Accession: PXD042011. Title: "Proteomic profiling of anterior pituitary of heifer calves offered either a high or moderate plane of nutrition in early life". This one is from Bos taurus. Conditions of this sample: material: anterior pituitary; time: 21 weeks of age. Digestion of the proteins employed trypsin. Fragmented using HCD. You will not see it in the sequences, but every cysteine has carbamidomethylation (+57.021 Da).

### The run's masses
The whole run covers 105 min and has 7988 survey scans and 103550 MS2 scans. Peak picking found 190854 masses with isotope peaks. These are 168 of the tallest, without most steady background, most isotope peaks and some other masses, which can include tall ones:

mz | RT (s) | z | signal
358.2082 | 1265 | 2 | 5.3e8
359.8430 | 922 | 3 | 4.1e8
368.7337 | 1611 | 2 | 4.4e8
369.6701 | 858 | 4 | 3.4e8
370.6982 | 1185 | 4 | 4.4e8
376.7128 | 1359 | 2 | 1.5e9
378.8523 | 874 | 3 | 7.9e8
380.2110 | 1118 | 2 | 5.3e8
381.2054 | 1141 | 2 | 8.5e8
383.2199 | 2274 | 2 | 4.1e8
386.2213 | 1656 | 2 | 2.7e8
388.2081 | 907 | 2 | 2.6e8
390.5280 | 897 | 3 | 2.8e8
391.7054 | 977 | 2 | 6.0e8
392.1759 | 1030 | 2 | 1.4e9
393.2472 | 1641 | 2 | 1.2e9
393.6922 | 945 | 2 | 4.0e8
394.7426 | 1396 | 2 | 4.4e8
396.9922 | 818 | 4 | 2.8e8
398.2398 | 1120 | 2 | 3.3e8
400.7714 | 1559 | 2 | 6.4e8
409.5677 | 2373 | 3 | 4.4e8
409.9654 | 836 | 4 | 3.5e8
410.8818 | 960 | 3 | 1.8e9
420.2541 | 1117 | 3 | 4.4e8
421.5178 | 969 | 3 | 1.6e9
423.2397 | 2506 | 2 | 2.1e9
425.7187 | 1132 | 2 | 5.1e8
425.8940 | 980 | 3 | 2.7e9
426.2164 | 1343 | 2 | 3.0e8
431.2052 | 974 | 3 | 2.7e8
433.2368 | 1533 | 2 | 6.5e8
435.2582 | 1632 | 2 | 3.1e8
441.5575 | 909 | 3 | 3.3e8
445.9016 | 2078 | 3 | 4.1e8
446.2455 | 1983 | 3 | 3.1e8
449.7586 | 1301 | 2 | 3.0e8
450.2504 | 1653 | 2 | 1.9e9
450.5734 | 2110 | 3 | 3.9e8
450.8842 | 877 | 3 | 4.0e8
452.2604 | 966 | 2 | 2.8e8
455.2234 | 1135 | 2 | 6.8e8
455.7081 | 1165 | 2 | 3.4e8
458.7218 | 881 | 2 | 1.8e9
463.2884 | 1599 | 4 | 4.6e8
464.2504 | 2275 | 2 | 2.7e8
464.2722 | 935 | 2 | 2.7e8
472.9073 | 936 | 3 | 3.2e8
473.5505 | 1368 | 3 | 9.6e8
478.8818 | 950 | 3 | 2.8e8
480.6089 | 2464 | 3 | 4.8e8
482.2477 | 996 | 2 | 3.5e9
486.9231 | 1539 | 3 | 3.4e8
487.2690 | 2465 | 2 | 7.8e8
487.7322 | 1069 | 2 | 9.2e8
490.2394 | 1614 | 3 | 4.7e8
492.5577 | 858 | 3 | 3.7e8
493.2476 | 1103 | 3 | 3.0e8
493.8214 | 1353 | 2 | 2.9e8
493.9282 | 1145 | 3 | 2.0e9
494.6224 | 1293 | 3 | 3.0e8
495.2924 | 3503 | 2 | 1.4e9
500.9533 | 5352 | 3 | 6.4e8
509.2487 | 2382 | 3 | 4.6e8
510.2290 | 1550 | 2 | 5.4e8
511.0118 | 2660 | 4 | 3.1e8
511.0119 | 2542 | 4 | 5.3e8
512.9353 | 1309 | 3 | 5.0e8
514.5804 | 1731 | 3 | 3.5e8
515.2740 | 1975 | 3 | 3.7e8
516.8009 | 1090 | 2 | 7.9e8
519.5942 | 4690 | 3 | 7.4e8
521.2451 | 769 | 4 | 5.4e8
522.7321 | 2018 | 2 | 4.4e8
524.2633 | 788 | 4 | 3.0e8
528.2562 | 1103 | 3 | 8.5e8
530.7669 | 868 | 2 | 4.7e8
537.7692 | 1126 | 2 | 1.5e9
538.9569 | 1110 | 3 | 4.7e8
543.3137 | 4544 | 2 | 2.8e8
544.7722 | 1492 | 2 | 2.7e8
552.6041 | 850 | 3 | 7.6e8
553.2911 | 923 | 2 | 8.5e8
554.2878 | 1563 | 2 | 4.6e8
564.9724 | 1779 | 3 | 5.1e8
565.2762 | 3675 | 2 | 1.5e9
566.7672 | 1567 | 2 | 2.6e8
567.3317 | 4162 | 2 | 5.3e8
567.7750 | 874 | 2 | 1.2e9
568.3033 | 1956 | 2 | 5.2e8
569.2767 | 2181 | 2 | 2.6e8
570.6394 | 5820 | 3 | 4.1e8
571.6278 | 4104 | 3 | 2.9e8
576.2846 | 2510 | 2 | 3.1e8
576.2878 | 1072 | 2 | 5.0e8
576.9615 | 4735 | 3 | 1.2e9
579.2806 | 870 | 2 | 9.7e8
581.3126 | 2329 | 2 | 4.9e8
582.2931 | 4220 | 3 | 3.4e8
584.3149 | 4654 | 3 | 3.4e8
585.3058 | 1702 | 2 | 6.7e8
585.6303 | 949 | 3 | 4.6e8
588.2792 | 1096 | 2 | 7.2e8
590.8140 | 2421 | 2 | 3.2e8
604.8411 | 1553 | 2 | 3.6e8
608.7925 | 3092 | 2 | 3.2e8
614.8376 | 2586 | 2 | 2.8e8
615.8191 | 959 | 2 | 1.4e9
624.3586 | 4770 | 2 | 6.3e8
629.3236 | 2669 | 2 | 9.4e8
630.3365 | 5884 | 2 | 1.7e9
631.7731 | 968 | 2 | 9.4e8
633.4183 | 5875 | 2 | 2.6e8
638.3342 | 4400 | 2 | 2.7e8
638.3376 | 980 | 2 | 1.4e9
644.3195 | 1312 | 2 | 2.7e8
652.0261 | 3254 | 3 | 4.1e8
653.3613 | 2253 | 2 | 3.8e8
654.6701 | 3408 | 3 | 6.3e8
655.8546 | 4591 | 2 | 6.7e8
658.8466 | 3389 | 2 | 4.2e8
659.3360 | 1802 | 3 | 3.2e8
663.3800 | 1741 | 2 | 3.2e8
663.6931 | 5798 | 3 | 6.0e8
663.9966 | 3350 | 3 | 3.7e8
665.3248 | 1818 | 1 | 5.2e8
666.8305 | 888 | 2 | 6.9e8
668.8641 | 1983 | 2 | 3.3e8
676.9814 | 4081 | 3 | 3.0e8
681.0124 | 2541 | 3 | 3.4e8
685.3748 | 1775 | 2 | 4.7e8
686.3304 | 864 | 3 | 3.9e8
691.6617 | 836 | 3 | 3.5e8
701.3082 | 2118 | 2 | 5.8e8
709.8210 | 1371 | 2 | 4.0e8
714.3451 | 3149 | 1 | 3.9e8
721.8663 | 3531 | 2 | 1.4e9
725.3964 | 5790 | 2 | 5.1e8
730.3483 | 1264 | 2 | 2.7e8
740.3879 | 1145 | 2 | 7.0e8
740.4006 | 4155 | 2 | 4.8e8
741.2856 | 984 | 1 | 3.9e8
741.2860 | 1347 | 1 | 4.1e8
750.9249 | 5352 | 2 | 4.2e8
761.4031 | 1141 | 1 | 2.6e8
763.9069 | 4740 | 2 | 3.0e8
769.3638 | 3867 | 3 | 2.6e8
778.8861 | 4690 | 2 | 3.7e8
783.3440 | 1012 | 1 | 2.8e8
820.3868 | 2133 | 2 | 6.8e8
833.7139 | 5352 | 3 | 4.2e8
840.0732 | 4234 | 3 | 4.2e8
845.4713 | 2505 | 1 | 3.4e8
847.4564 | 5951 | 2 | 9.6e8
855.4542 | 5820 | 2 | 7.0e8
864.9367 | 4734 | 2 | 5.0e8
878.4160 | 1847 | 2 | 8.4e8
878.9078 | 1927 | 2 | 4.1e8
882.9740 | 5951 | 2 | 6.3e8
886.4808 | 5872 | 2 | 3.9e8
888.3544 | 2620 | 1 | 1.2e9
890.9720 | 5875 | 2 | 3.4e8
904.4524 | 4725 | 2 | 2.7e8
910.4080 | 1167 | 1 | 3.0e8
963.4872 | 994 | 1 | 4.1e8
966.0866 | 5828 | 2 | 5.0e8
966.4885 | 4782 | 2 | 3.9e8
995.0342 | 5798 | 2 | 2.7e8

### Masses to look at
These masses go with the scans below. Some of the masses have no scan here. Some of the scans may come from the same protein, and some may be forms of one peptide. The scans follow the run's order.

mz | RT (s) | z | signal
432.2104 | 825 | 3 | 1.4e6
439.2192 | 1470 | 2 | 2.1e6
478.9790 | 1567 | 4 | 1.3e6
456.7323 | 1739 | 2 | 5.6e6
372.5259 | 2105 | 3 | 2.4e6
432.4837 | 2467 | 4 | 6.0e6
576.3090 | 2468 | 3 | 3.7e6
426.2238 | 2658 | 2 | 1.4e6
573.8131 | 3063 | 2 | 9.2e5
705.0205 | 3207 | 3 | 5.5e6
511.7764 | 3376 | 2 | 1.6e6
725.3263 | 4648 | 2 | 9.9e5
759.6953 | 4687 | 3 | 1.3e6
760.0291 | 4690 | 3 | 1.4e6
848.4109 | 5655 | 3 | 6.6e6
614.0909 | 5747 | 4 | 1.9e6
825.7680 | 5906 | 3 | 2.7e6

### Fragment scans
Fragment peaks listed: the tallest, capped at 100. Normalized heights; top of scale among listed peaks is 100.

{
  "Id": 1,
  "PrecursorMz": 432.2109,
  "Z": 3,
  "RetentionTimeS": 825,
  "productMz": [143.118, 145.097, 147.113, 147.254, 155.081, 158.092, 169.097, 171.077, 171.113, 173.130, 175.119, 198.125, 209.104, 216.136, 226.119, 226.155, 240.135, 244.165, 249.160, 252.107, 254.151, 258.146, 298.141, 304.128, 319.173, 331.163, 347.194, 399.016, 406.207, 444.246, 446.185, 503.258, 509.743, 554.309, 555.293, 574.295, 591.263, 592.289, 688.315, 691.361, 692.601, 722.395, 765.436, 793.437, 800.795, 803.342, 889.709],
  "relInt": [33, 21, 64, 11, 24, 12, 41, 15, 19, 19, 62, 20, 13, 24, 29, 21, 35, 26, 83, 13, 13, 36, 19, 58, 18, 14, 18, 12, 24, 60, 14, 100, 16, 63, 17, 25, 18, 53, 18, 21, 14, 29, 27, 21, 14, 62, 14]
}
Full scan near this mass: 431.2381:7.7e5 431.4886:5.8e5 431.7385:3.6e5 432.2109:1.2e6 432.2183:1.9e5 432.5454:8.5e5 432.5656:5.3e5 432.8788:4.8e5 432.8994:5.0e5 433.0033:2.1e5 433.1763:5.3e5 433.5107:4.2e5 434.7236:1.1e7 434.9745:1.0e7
Possible sequences:
1) LYSKDDEPAEK, 99%
From: Quinone oxidoreductase-like protein 1 (CRYZL1, Q59A28)
Peak annotations: a2 (249.160), y1 (147.113), y7 (803.342), y4 (444.246), y2-H2O (258.146), internal-EPA (298.141), y3 (347.194), y6 (688.315), y9++ (509.743), internal-SKD (331.163), internal-SKDD (446.185)
Apparently also in the isolation window: SRPVGGPAAPSSGR [z=3] - y1 (175.119), y3 (319.173), y4 (406.207), y5 (503.258), b6 (554.309), y6 (574.295), b8 (722.395), b9 (793.437)

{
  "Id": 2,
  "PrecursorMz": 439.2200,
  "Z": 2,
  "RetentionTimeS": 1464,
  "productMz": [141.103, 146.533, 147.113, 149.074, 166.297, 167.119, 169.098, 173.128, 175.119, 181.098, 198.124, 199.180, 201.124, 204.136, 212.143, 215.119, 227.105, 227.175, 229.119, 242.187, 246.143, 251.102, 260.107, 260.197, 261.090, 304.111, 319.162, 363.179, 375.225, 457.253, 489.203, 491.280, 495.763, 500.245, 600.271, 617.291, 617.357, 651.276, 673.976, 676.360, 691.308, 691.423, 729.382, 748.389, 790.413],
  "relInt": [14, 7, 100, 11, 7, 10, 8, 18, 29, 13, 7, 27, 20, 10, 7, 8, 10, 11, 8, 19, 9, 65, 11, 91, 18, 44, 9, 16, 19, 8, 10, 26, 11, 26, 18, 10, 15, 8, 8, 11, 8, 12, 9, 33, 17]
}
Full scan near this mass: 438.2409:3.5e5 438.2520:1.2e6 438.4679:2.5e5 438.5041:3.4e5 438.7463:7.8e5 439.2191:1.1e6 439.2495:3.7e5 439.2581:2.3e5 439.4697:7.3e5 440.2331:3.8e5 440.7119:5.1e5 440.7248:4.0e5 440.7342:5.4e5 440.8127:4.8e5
Possible sequences: no peptide assigned

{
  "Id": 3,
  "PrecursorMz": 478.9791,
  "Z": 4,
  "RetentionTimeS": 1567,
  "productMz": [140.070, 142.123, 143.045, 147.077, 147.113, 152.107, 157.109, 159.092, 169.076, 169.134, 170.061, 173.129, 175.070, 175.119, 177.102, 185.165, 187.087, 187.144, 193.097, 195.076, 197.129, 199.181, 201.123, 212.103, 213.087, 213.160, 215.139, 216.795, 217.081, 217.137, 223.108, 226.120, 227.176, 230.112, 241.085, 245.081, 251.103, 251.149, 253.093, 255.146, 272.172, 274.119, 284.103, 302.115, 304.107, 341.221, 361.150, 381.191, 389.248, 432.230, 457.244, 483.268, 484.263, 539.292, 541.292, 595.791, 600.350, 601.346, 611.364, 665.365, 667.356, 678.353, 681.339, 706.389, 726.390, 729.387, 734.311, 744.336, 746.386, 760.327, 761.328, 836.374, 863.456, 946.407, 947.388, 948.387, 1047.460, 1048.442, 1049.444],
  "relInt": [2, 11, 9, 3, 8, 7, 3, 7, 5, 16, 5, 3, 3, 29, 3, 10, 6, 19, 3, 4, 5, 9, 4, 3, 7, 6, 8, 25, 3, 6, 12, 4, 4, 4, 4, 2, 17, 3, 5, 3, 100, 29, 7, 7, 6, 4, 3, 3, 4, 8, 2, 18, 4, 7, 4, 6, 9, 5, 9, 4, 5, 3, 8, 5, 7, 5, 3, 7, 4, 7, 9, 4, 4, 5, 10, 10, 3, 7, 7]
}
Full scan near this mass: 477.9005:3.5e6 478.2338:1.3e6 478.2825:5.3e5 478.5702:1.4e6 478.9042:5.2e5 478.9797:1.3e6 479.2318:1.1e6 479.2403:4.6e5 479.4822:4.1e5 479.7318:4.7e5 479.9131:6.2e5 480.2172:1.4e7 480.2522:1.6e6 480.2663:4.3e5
Possible sequences:
1) DWQEGGYTIHDKPNPR, 99%
From: long-chain-fatty-acid--CoA ligase (ACSL4, F1MBW3)
Peak annotations: y2 (272.172), a2 (274.119), y1 (175.119), y4 (483.268), y5 (611.364), y7++ (432.230), y9++ (539.292), b2-H2O (284.103), b2 (302.115), y6 (726.390), imm. W (159.092), y7 (863.456), internal-HDK (381.191), y2-NH3 (255.146), y1-H2O (157.109)

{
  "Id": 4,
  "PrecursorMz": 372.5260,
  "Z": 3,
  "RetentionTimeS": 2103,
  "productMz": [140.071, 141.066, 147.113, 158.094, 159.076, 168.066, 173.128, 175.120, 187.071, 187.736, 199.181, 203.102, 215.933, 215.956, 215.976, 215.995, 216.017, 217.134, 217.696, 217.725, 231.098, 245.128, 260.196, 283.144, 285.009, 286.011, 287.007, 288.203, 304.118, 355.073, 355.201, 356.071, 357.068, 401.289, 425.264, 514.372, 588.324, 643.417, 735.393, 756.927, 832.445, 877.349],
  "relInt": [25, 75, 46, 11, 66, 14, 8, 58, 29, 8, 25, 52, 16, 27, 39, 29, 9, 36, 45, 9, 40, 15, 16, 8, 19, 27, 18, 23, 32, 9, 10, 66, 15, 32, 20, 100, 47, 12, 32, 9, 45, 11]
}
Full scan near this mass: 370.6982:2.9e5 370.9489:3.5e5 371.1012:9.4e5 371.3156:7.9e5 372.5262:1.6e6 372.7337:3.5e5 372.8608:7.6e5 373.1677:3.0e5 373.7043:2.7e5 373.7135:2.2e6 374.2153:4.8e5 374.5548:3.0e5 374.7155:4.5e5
Possible sequences:
1) GEPPFYHLR, 99%
From: Metaxin (MTX3, A0AAA9RVH2)
Peak annotations: a2 (159.076), y1 (175.120), y4 (588.324), y6 (832.445), y5 (735.393), b2 (187.071), y2 (288.203), y3 (425.264), y1-NH3 (158.094)

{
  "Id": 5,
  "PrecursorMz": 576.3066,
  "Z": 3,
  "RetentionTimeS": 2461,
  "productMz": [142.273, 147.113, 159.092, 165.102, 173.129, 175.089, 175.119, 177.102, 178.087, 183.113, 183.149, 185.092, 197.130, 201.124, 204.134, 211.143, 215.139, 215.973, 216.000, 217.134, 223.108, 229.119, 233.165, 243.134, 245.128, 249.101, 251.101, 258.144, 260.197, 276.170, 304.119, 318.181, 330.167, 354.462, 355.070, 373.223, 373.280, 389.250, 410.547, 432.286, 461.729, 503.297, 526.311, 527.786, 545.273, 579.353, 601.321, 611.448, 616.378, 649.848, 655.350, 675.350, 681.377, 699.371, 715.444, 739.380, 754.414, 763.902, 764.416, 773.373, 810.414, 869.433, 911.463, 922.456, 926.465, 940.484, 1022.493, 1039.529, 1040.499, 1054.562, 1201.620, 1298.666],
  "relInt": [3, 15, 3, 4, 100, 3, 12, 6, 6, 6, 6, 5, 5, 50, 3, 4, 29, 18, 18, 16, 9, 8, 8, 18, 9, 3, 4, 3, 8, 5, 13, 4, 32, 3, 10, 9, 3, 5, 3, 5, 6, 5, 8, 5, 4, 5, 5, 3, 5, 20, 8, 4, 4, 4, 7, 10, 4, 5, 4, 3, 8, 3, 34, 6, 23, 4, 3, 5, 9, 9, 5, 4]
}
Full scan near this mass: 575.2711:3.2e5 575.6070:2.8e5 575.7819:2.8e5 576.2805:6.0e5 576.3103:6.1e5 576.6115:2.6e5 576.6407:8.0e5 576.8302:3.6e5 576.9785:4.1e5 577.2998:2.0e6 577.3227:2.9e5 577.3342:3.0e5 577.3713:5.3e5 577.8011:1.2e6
Possible sequences:
1) TVEVPFKGDVEHTIR, 99%
From: GMP reductase 2 (GMPR2, Q32L93)
Peak annotations: a2 (173.129), b2 (201.124), b3 (330.167), internal-TI (215.139), y8 (926.465), y11++ (649.848), internal-PF-CO (217.134), y1 (175.119), internal-PFK (373.223), internal-PF (245.128), y9 (1054.562), y4 (526.311), y5 (655.350), internal-VE (229.119), b2-H2O (183.113), internal-VP (197.130), y13++ (763.902), y9++ (527.786), y3 (389.250), internal-FK (276.170), y10++ (601.321), b11 (1201.620), y11 (1298.666), y12++ (699.371), y6 (754.414), internal-PFKGD (545.273), y7 (869.433)
Apparently also in the isolation window: IETACFATIK [z=2] - y1 (147.113), b2 (243.134), y2 (260.197), y5 (579.353), y6 (739.380), y7 (810.414), y8 (911.463)

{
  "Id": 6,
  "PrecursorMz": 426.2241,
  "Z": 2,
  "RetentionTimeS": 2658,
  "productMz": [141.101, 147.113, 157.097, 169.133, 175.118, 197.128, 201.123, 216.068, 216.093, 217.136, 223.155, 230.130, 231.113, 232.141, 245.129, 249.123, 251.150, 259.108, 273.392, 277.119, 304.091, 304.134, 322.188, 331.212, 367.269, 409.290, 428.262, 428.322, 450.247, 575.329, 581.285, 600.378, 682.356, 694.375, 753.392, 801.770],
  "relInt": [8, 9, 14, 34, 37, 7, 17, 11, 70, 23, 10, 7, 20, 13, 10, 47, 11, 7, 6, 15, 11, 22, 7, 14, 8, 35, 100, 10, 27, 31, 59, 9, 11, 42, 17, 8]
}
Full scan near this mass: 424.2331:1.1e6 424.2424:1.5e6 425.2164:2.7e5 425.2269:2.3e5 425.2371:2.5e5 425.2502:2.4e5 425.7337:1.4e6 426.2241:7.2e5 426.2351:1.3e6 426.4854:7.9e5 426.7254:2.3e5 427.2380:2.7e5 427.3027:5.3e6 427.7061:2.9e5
Possible sequences:
1) EFFPVGR, 99%
From: Quinone oxidoreductase-like protein 1 (CRYZL1, Q59A28)
Peak annotations: y4 (428.262), a2 (249.123), y1 (175.118), y5 (575.329), b2 (277.119), y3 (331.212), y2 (232.141), b2-H2O (259.108)

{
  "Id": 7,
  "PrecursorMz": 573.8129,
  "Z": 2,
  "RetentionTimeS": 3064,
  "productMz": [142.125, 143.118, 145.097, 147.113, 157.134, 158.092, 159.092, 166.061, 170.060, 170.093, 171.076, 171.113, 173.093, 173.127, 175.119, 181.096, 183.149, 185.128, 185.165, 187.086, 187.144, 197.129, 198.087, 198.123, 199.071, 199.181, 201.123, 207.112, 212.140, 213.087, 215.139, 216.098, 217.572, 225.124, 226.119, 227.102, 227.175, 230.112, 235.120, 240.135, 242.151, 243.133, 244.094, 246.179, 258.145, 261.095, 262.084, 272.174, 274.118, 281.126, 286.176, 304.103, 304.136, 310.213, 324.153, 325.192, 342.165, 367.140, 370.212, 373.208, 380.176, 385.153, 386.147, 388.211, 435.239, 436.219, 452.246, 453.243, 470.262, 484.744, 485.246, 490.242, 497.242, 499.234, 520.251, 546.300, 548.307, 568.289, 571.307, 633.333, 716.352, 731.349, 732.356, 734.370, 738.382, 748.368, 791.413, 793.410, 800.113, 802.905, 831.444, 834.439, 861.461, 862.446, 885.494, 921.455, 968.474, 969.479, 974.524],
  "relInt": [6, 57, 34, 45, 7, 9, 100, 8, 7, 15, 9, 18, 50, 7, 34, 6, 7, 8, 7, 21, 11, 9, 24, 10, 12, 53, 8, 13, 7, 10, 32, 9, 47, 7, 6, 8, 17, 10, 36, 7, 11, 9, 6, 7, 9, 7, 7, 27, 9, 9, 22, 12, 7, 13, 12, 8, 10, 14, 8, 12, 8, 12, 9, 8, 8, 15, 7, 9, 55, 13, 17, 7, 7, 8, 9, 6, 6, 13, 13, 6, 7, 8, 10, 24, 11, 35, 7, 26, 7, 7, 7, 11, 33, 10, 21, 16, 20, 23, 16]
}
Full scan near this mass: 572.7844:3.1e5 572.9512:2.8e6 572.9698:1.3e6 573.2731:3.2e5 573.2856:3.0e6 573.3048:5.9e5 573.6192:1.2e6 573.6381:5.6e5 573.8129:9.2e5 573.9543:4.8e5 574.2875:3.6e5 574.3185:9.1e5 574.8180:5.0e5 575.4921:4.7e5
Possible sequences:
1) TALIDINCVK, 99%
From: long-chain-fatty-acid--CoA ligase (ACSL4, F1MBW3)
Peak annotations: b2 (173.093), y1 (147.113), y6 (748.368), a2 (145.097), y7 (861.461), b3 (286.176), y8 (974.524), y4 (520.251), y6-NH3 (731.349), y2 (246.179), y5 (633.333)
Apparently also in the isolation window: QSWLAYPHYTPPEK [z=3] - b2 (216.098), y3 (373.208), y4 (470.262), y5 (571.307), y6 (734.370)

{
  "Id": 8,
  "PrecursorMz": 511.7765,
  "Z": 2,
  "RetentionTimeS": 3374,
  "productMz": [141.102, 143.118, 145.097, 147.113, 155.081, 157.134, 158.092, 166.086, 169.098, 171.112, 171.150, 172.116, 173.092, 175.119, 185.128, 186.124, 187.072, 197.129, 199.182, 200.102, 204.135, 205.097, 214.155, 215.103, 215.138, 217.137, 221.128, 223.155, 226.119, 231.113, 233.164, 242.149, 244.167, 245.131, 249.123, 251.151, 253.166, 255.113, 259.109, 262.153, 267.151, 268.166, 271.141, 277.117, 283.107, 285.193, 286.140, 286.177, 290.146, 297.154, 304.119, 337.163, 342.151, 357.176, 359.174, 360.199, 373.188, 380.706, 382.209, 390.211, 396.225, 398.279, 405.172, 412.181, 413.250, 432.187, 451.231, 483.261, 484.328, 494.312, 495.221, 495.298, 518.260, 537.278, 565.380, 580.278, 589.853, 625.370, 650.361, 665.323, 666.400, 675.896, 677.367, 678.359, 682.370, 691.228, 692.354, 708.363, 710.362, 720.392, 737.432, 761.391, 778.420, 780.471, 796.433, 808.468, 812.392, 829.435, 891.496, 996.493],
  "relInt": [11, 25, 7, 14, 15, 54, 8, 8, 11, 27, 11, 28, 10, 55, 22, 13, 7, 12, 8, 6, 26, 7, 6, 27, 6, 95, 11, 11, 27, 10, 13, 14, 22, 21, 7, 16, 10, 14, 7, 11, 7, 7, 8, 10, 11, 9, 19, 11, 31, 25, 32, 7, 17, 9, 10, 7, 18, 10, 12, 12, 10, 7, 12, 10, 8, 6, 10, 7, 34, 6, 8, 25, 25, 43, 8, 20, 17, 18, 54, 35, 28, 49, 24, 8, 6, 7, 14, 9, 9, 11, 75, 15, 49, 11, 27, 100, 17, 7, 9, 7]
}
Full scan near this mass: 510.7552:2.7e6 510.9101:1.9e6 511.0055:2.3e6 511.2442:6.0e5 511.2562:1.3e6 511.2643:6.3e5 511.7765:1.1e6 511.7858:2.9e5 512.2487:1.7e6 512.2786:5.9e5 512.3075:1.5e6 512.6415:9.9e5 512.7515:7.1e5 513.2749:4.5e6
Possible sequences:
1) MLQLFQSR, 99%
From: Endoplasmic reticulum-Golgi intermediate compartment protein (ERGIC2, Q0IIJ1)
Peak annotations: a2 (217.137), y1 (175.119), y5 (650.361), y6 (778.420), y4 (537.278), b2 (245.131), b3 (373.188), b6 (761.391), y3 (390.211), y2 (262.153), y6-H2O++ (380.706), y7 (891.496), y1-NH3 (158.092)
Apparently also in the isolation window: NPFFLDDR [z=2] - y2 (290.146), b3 (359.174), y3 (405.172), y4 (518.260), y5 (665.323), y6 (812.392)

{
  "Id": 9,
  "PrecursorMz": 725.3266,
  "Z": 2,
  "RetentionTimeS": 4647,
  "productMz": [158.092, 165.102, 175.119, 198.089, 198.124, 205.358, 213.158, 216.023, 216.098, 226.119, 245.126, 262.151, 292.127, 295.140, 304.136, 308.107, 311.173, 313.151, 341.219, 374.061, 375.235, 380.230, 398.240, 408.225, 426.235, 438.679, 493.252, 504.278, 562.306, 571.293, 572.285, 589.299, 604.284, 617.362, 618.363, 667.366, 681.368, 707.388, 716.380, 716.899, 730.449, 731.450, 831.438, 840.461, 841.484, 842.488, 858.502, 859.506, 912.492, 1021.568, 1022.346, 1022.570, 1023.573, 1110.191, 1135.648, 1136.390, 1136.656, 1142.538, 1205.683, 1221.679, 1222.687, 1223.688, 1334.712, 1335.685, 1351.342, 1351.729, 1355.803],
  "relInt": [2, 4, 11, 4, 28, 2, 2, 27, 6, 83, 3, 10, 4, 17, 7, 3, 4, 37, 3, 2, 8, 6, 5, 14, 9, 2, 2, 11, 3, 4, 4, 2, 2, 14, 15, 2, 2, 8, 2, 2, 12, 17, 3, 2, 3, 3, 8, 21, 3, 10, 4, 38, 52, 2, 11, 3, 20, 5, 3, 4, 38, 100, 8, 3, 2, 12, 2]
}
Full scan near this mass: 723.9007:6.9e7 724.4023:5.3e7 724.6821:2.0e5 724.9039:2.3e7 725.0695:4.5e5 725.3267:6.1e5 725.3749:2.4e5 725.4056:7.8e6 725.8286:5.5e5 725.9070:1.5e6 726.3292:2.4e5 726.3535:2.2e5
Possible sequences:
1) FCDDILNSYFR, 90%
From: Metaxin (MTX3, A0AAA9RVH2)
Peak annotations: y1 (175.119), y9 (1142.538), y4 (572.285), b2 (308.107), y7 (912.492), y1-NH3 (158.092)

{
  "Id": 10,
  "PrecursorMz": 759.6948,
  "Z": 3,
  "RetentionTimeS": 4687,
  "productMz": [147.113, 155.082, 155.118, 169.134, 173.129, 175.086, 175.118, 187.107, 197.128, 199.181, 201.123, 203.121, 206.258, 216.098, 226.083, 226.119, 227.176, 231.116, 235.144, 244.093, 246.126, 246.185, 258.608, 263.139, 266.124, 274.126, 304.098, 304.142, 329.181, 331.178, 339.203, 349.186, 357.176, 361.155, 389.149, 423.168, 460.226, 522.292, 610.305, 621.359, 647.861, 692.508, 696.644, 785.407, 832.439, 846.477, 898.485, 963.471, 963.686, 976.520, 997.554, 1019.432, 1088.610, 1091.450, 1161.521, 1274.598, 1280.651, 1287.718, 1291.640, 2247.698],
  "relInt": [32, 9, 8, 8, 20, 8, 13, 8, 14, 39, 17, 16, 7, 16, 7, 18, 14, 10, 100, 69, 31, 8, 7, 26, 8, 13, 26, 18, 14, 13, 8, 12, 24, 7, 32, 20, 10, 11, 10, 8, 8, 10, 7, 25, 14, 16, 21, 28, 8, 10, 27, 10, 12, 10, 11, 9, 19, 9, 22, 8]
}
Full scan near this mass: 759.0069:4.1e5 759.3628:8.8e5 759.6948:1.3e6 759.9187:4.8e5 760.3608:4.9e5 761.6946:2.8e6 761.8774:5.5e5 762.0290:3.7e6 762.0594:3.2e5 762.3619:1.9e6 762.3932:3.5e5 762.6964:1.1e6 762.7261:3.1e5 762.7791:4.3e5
Possible sequences:
1) YVCLDVANGYSEHFVEFVK picked at isotope +1, 90%
From: GMP reductase 2 (GMPR2, Q32L93)
Peak annotations: a2 (235.144), internal-CLD (389.149), y1 (147.113), b2 (263.139), b3 (423.168), y3++ (197.128), y4 (522.292), y5 (621.359)

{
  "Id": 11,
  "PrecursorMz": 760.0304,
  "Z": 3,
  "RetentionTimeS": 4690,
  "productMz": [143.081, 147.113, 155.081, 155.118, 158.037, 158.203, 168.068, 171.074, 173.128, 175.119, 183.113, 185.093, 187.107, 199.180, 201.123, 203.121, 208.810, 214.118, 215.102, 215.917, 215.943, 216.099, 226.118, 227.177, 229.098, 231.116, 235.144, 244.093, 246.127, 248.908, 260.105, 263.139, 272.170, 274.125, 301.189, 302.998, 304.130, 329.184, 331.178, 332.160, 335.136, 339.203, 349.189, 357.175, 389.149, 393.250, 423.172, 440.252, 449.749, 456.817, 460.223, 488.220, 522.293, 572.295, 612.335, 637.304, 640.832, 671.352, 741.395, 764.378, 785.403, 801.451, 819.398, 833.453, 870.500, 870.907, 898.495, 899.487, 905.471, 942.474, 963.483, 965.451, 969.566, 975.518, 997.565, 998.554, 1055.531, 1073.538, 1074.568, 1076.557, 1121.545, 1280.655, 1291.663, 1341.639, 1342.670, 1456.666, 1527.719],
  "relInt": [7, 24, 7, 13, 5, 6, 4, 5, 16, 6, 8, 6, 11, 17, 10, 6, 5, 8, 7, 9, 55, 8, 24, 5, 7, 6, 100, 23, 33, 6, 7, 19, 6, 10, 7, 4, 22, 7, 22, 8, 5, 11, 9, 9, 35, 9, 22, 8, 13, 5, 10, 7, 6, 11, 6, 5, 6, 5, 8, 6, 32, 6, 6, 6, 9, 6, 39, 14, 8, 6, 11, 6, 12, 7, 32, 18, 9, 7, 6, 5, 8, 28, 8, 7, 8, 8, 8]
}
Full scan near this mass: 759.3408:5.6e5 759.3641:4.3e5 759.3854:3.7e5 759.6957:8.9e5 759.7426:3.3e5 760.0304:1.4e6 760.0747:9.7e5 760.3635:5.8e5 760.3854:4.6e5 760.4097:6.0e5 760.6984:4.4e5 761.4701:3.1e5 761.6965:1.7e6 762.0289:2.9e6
Possible sequences:
1) YVCLDVANGYSEHFVEFVK picked at isotope +2, 90%
From: GMP reductase 2 (GMPR2, Q32L93)
Peak annotations: a2 (235.144), y1 (147.113), b3 (423.172), b2 (263.139), y3 (393.250), y9 (1121.545), y7 (905.471), y11 (1341.639), y4 (522.293), y15++ (870.907)

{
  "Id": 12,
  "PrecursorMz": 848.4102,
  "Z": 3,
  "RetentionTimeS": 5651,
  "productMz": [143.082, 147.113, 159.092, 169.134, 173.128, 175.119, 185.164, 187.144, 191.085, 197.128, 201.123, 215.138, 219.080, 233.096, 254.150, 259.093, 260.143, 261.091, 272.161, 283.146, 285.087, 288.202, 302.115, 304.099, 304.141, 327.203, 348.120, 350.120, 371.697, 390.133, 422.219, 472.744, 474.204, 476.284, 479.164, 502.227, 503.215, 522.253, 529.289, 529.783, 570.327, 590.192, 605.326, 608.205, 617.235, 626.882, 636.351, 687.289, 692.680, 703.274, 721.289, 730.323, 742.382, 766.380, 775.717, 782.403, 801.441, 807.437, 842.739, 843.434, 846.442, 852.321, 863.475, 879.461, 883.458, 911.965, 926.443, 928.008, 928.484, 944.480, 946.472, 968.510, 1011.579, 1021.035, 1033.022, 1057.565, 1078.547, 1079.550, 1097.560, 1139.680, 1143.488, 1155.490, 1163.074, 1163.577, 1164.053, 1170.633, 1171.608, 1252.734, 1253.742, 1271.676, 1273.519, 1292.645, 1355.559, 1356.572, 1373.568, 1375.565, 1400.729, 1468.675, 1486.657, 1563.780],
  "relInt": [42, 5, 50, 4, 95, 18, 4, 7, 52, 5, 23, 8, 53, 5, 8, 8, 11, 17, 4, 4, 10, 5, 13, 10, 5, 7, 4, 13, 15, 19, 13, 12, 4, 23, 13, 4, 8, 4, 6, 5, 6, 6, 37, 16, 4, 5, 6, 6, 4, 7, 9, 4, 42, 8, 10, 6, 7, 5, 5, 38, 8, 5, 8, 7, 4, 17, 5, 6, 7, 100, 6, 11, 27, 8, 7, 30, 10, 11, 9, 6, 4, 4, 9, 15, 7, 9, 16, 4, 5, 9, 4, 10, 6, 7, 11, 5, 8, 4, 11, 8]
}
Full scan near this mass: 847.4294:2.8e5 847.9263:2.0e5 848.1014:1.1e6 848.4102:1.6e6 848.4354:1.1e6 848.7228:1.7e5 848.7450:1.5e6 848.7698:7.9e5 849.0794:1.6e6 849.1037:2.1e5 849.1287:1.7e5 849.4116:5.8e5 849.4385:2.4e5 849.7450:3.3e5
Possible sequences: no reliable match

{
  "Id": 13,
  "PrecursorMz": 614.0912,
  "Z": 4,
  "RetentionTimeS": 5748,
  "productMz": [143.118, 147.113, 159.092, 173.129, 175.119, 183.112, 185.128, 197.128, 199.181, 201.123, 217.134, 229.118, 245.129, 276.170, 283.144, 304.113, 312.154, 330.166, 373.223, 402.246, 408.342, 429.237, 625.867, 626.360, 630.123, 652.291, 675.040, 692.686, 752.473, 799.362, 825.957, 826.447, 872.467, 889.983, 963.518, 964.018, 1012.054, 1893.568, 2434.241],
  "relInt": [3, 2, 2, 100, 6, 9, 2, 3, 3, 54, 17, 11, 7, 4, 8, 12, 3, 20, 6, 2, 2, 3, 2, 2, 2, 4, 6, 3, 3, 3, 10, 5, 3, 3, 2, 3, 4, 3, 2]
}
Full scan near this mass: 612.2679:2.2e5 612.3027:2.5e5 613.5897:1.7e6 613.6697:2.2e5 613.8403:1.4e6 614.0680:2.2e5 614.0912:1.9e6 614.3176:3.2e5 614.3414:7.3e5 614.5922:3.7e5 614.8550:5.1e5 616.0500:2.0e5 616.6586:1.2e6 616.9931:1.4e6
Possible sequences:
1) TVEVPFKGDVEHTIRDIIGGIR picked at isotope +2, 45%
2) TVEVPFKGDVEHTIRDILGGIR picked at isotope +2, 45%
The I/L forms fit the peaks equally well.
From: GMP reductase 2 (GMPR2, Q32L93)
Peak annotations under the best match: a2 (173.129), b2 (201.123), b3 (330.166), internal-PF-CO (217.134), internal-VE (229.118), y15++ (825.957), b2-H2O (183.112), internal-PF (245.129), y18+++ (675.040), internal-PFK (373.223), y1 (175.119), y18++ (1012.054), internal-FK (276.170), y16++ (889.983), y17++ 13C (964.018), b4 (429.237), b3-H2O (312.154), internal-VP (197.128), y11++ (625.867), y17++ (963.518), y4 (402.246)

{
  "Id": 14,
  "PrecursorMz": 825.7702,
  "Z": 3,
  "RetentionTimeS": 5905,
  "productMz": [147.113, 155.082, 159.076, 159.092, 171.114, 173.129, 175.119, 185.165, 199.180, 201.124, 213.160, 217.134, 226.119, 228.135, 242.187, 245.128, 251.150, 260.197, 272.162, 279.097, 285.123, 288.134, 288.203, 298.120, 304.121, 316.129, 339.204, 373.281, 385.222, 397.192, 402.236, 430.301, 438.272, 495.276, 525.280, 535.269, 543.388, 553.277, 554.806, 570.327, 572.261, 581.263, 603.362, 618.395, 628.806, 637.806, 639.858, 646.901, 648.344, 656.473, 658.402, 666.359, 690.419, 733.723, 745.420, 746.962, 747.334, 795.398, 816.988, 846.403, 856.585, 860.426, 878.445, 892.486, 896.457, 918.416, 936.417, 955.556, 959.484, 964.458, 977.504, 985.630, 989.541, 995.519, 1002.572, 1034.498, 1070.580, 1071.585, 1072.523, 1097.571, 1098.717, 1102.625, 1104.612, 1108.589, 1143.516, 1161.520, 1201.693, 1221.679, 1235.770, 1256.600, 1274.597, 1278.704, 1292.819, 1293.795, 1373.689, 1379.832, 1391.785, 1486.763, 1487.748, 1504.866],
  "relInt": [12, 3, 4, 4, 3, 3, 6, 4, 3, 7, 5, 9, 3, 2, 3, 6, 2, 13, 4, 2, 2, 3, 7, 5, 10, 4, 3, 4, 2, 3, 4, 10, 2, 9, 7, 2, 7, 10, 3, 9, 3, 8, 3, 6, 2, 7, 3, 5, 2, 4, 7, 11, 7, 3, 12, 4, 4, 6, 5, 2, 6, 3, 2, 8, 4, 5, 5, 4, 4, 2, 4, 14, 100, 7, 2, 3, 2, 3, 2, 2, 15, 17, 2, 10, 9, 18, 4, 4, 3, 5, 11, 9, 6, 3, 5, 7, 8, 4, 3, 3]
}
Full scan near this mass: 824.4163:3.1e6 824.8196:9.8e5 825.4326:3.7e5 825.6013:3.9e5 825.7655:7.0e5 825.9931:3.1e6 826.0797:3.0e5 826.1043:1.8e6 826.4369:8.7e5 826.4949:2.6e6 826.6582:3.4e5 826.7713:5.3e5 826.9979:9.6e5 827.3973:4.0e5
Possible sequences:
1) EWVDKYDPGALVIPFSGALELR, 90%
From: Obg-like ATPase 1 (OLA1, Q2HJ33)
Peak annotations: y9 (989.541), b10 (1161.520), y10 (1102.625), y7 (745.420), b11 (1274.597), b10-H2O (1143.516), internal-PF-CO (217.134), y9++ (495.276), b10++ (581.263), y8 (892.486), b11++ (637.806), y2 (288.203), internal-PF (245.128), y1 (175.119), b2-H2O (298.120), b7 (936.417), b11-H2O (1256.600), internal-LV (213.160), y11 (1201.693), imm. W (159.092), b2 (316.129), internal-LV-CO (185.165), b13 (1486.763), internal-PGAL (339.204), b10-H2O++ (572.261), internal-PGA (226.119), a2 (288.134), y20-H2O++ (1071.585), internal-PG (155.082), internal-YD (279.097), internal-PGALV (438.272), b11-H2O++ (628.806)
Apparently also in the isolation window: SALSGHLETVILGLLK [z=2] - y1 (147.113), b2 (159.076), y2 (260.197), b3 (272.162), y3 (373.281), y4 (430.301), y5 (543.388), y6 (656.473), b7 (666.359), b8 (795.398), y8 (856.585), y9 (985.630), b10 (995.519), y10 (1098.717), b12 (1221.679), y11 (1235.770), b13 (1278.704), y13 (1379.832), b14 (1391.785), b15 (1504.866)

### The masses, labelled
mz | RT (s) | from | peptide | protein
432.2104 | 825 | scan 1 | LYSKDDEPAEK | CRYZL1
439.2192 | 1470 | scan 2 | unknown | -
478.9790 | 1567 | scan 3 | DWQEGGYTIHDKPNPR | ACSL4
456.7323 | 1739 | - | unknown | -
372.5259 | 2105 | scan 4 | GEPPFYHLR | MTX3
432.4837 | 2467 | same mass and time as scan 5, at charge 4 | TVEVPFKGDVEHTIR | GMPR2
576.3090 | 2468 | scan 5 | TVEVPFKGDVEHTIR | GMPR2
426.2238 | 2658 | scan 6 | EFFPVGR | CRYZL1
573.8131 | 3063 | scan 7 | TALIDINCVK | ACSL4
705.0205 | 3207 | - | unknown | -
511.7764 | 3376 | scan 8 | MLQLFQSR | ERGIC2
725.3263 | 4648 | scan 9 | FCDDILNSYFR | MTX3
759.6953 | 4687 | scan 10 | YVCLDVANGYSEHFVEFVK picked at isotope +1 | GMPR2
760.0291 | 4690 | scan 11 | YVCLDVANGYSEHFVEFVK picked at isotope +2 | GMPR2
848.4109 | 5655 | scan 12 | unknown | -
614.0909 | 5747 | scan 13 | TVEVPFKGDVEHTIRDIIGGIR picked at isotope +2 (I or L uncertain) | GMPR2
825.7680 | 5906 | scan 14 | EWVDKYDPGALVIPFSGALELR | OLA1

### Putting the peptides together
- Scans 1 and 6: 2 peptides of Quinone oxidoreductase-like protein 1 (CRYZL1, Q59A28). These scans cover residues 58-64 and 228-238 of its 349 residues.
- Scans 3 and 7: 2 peptides of long-chain-fatty-acid--CoA ligase (ACSL4, F1MBW3). These scans cover residues 216-225 and 503-518 of its 713 residues.
- Scans 4 and 9: 2 peptides of Metaxin (MTX3, A0AAA9RVH2). These scans cover residues 155-163 and 232-242 of its 312 residues.
- Scans 5, 10, 11 and 13: 3 peptides of GMP reductase 2 (GMPR2, Q32L93). These scans cover residues 125-143 and 292-313 of its 348 residues.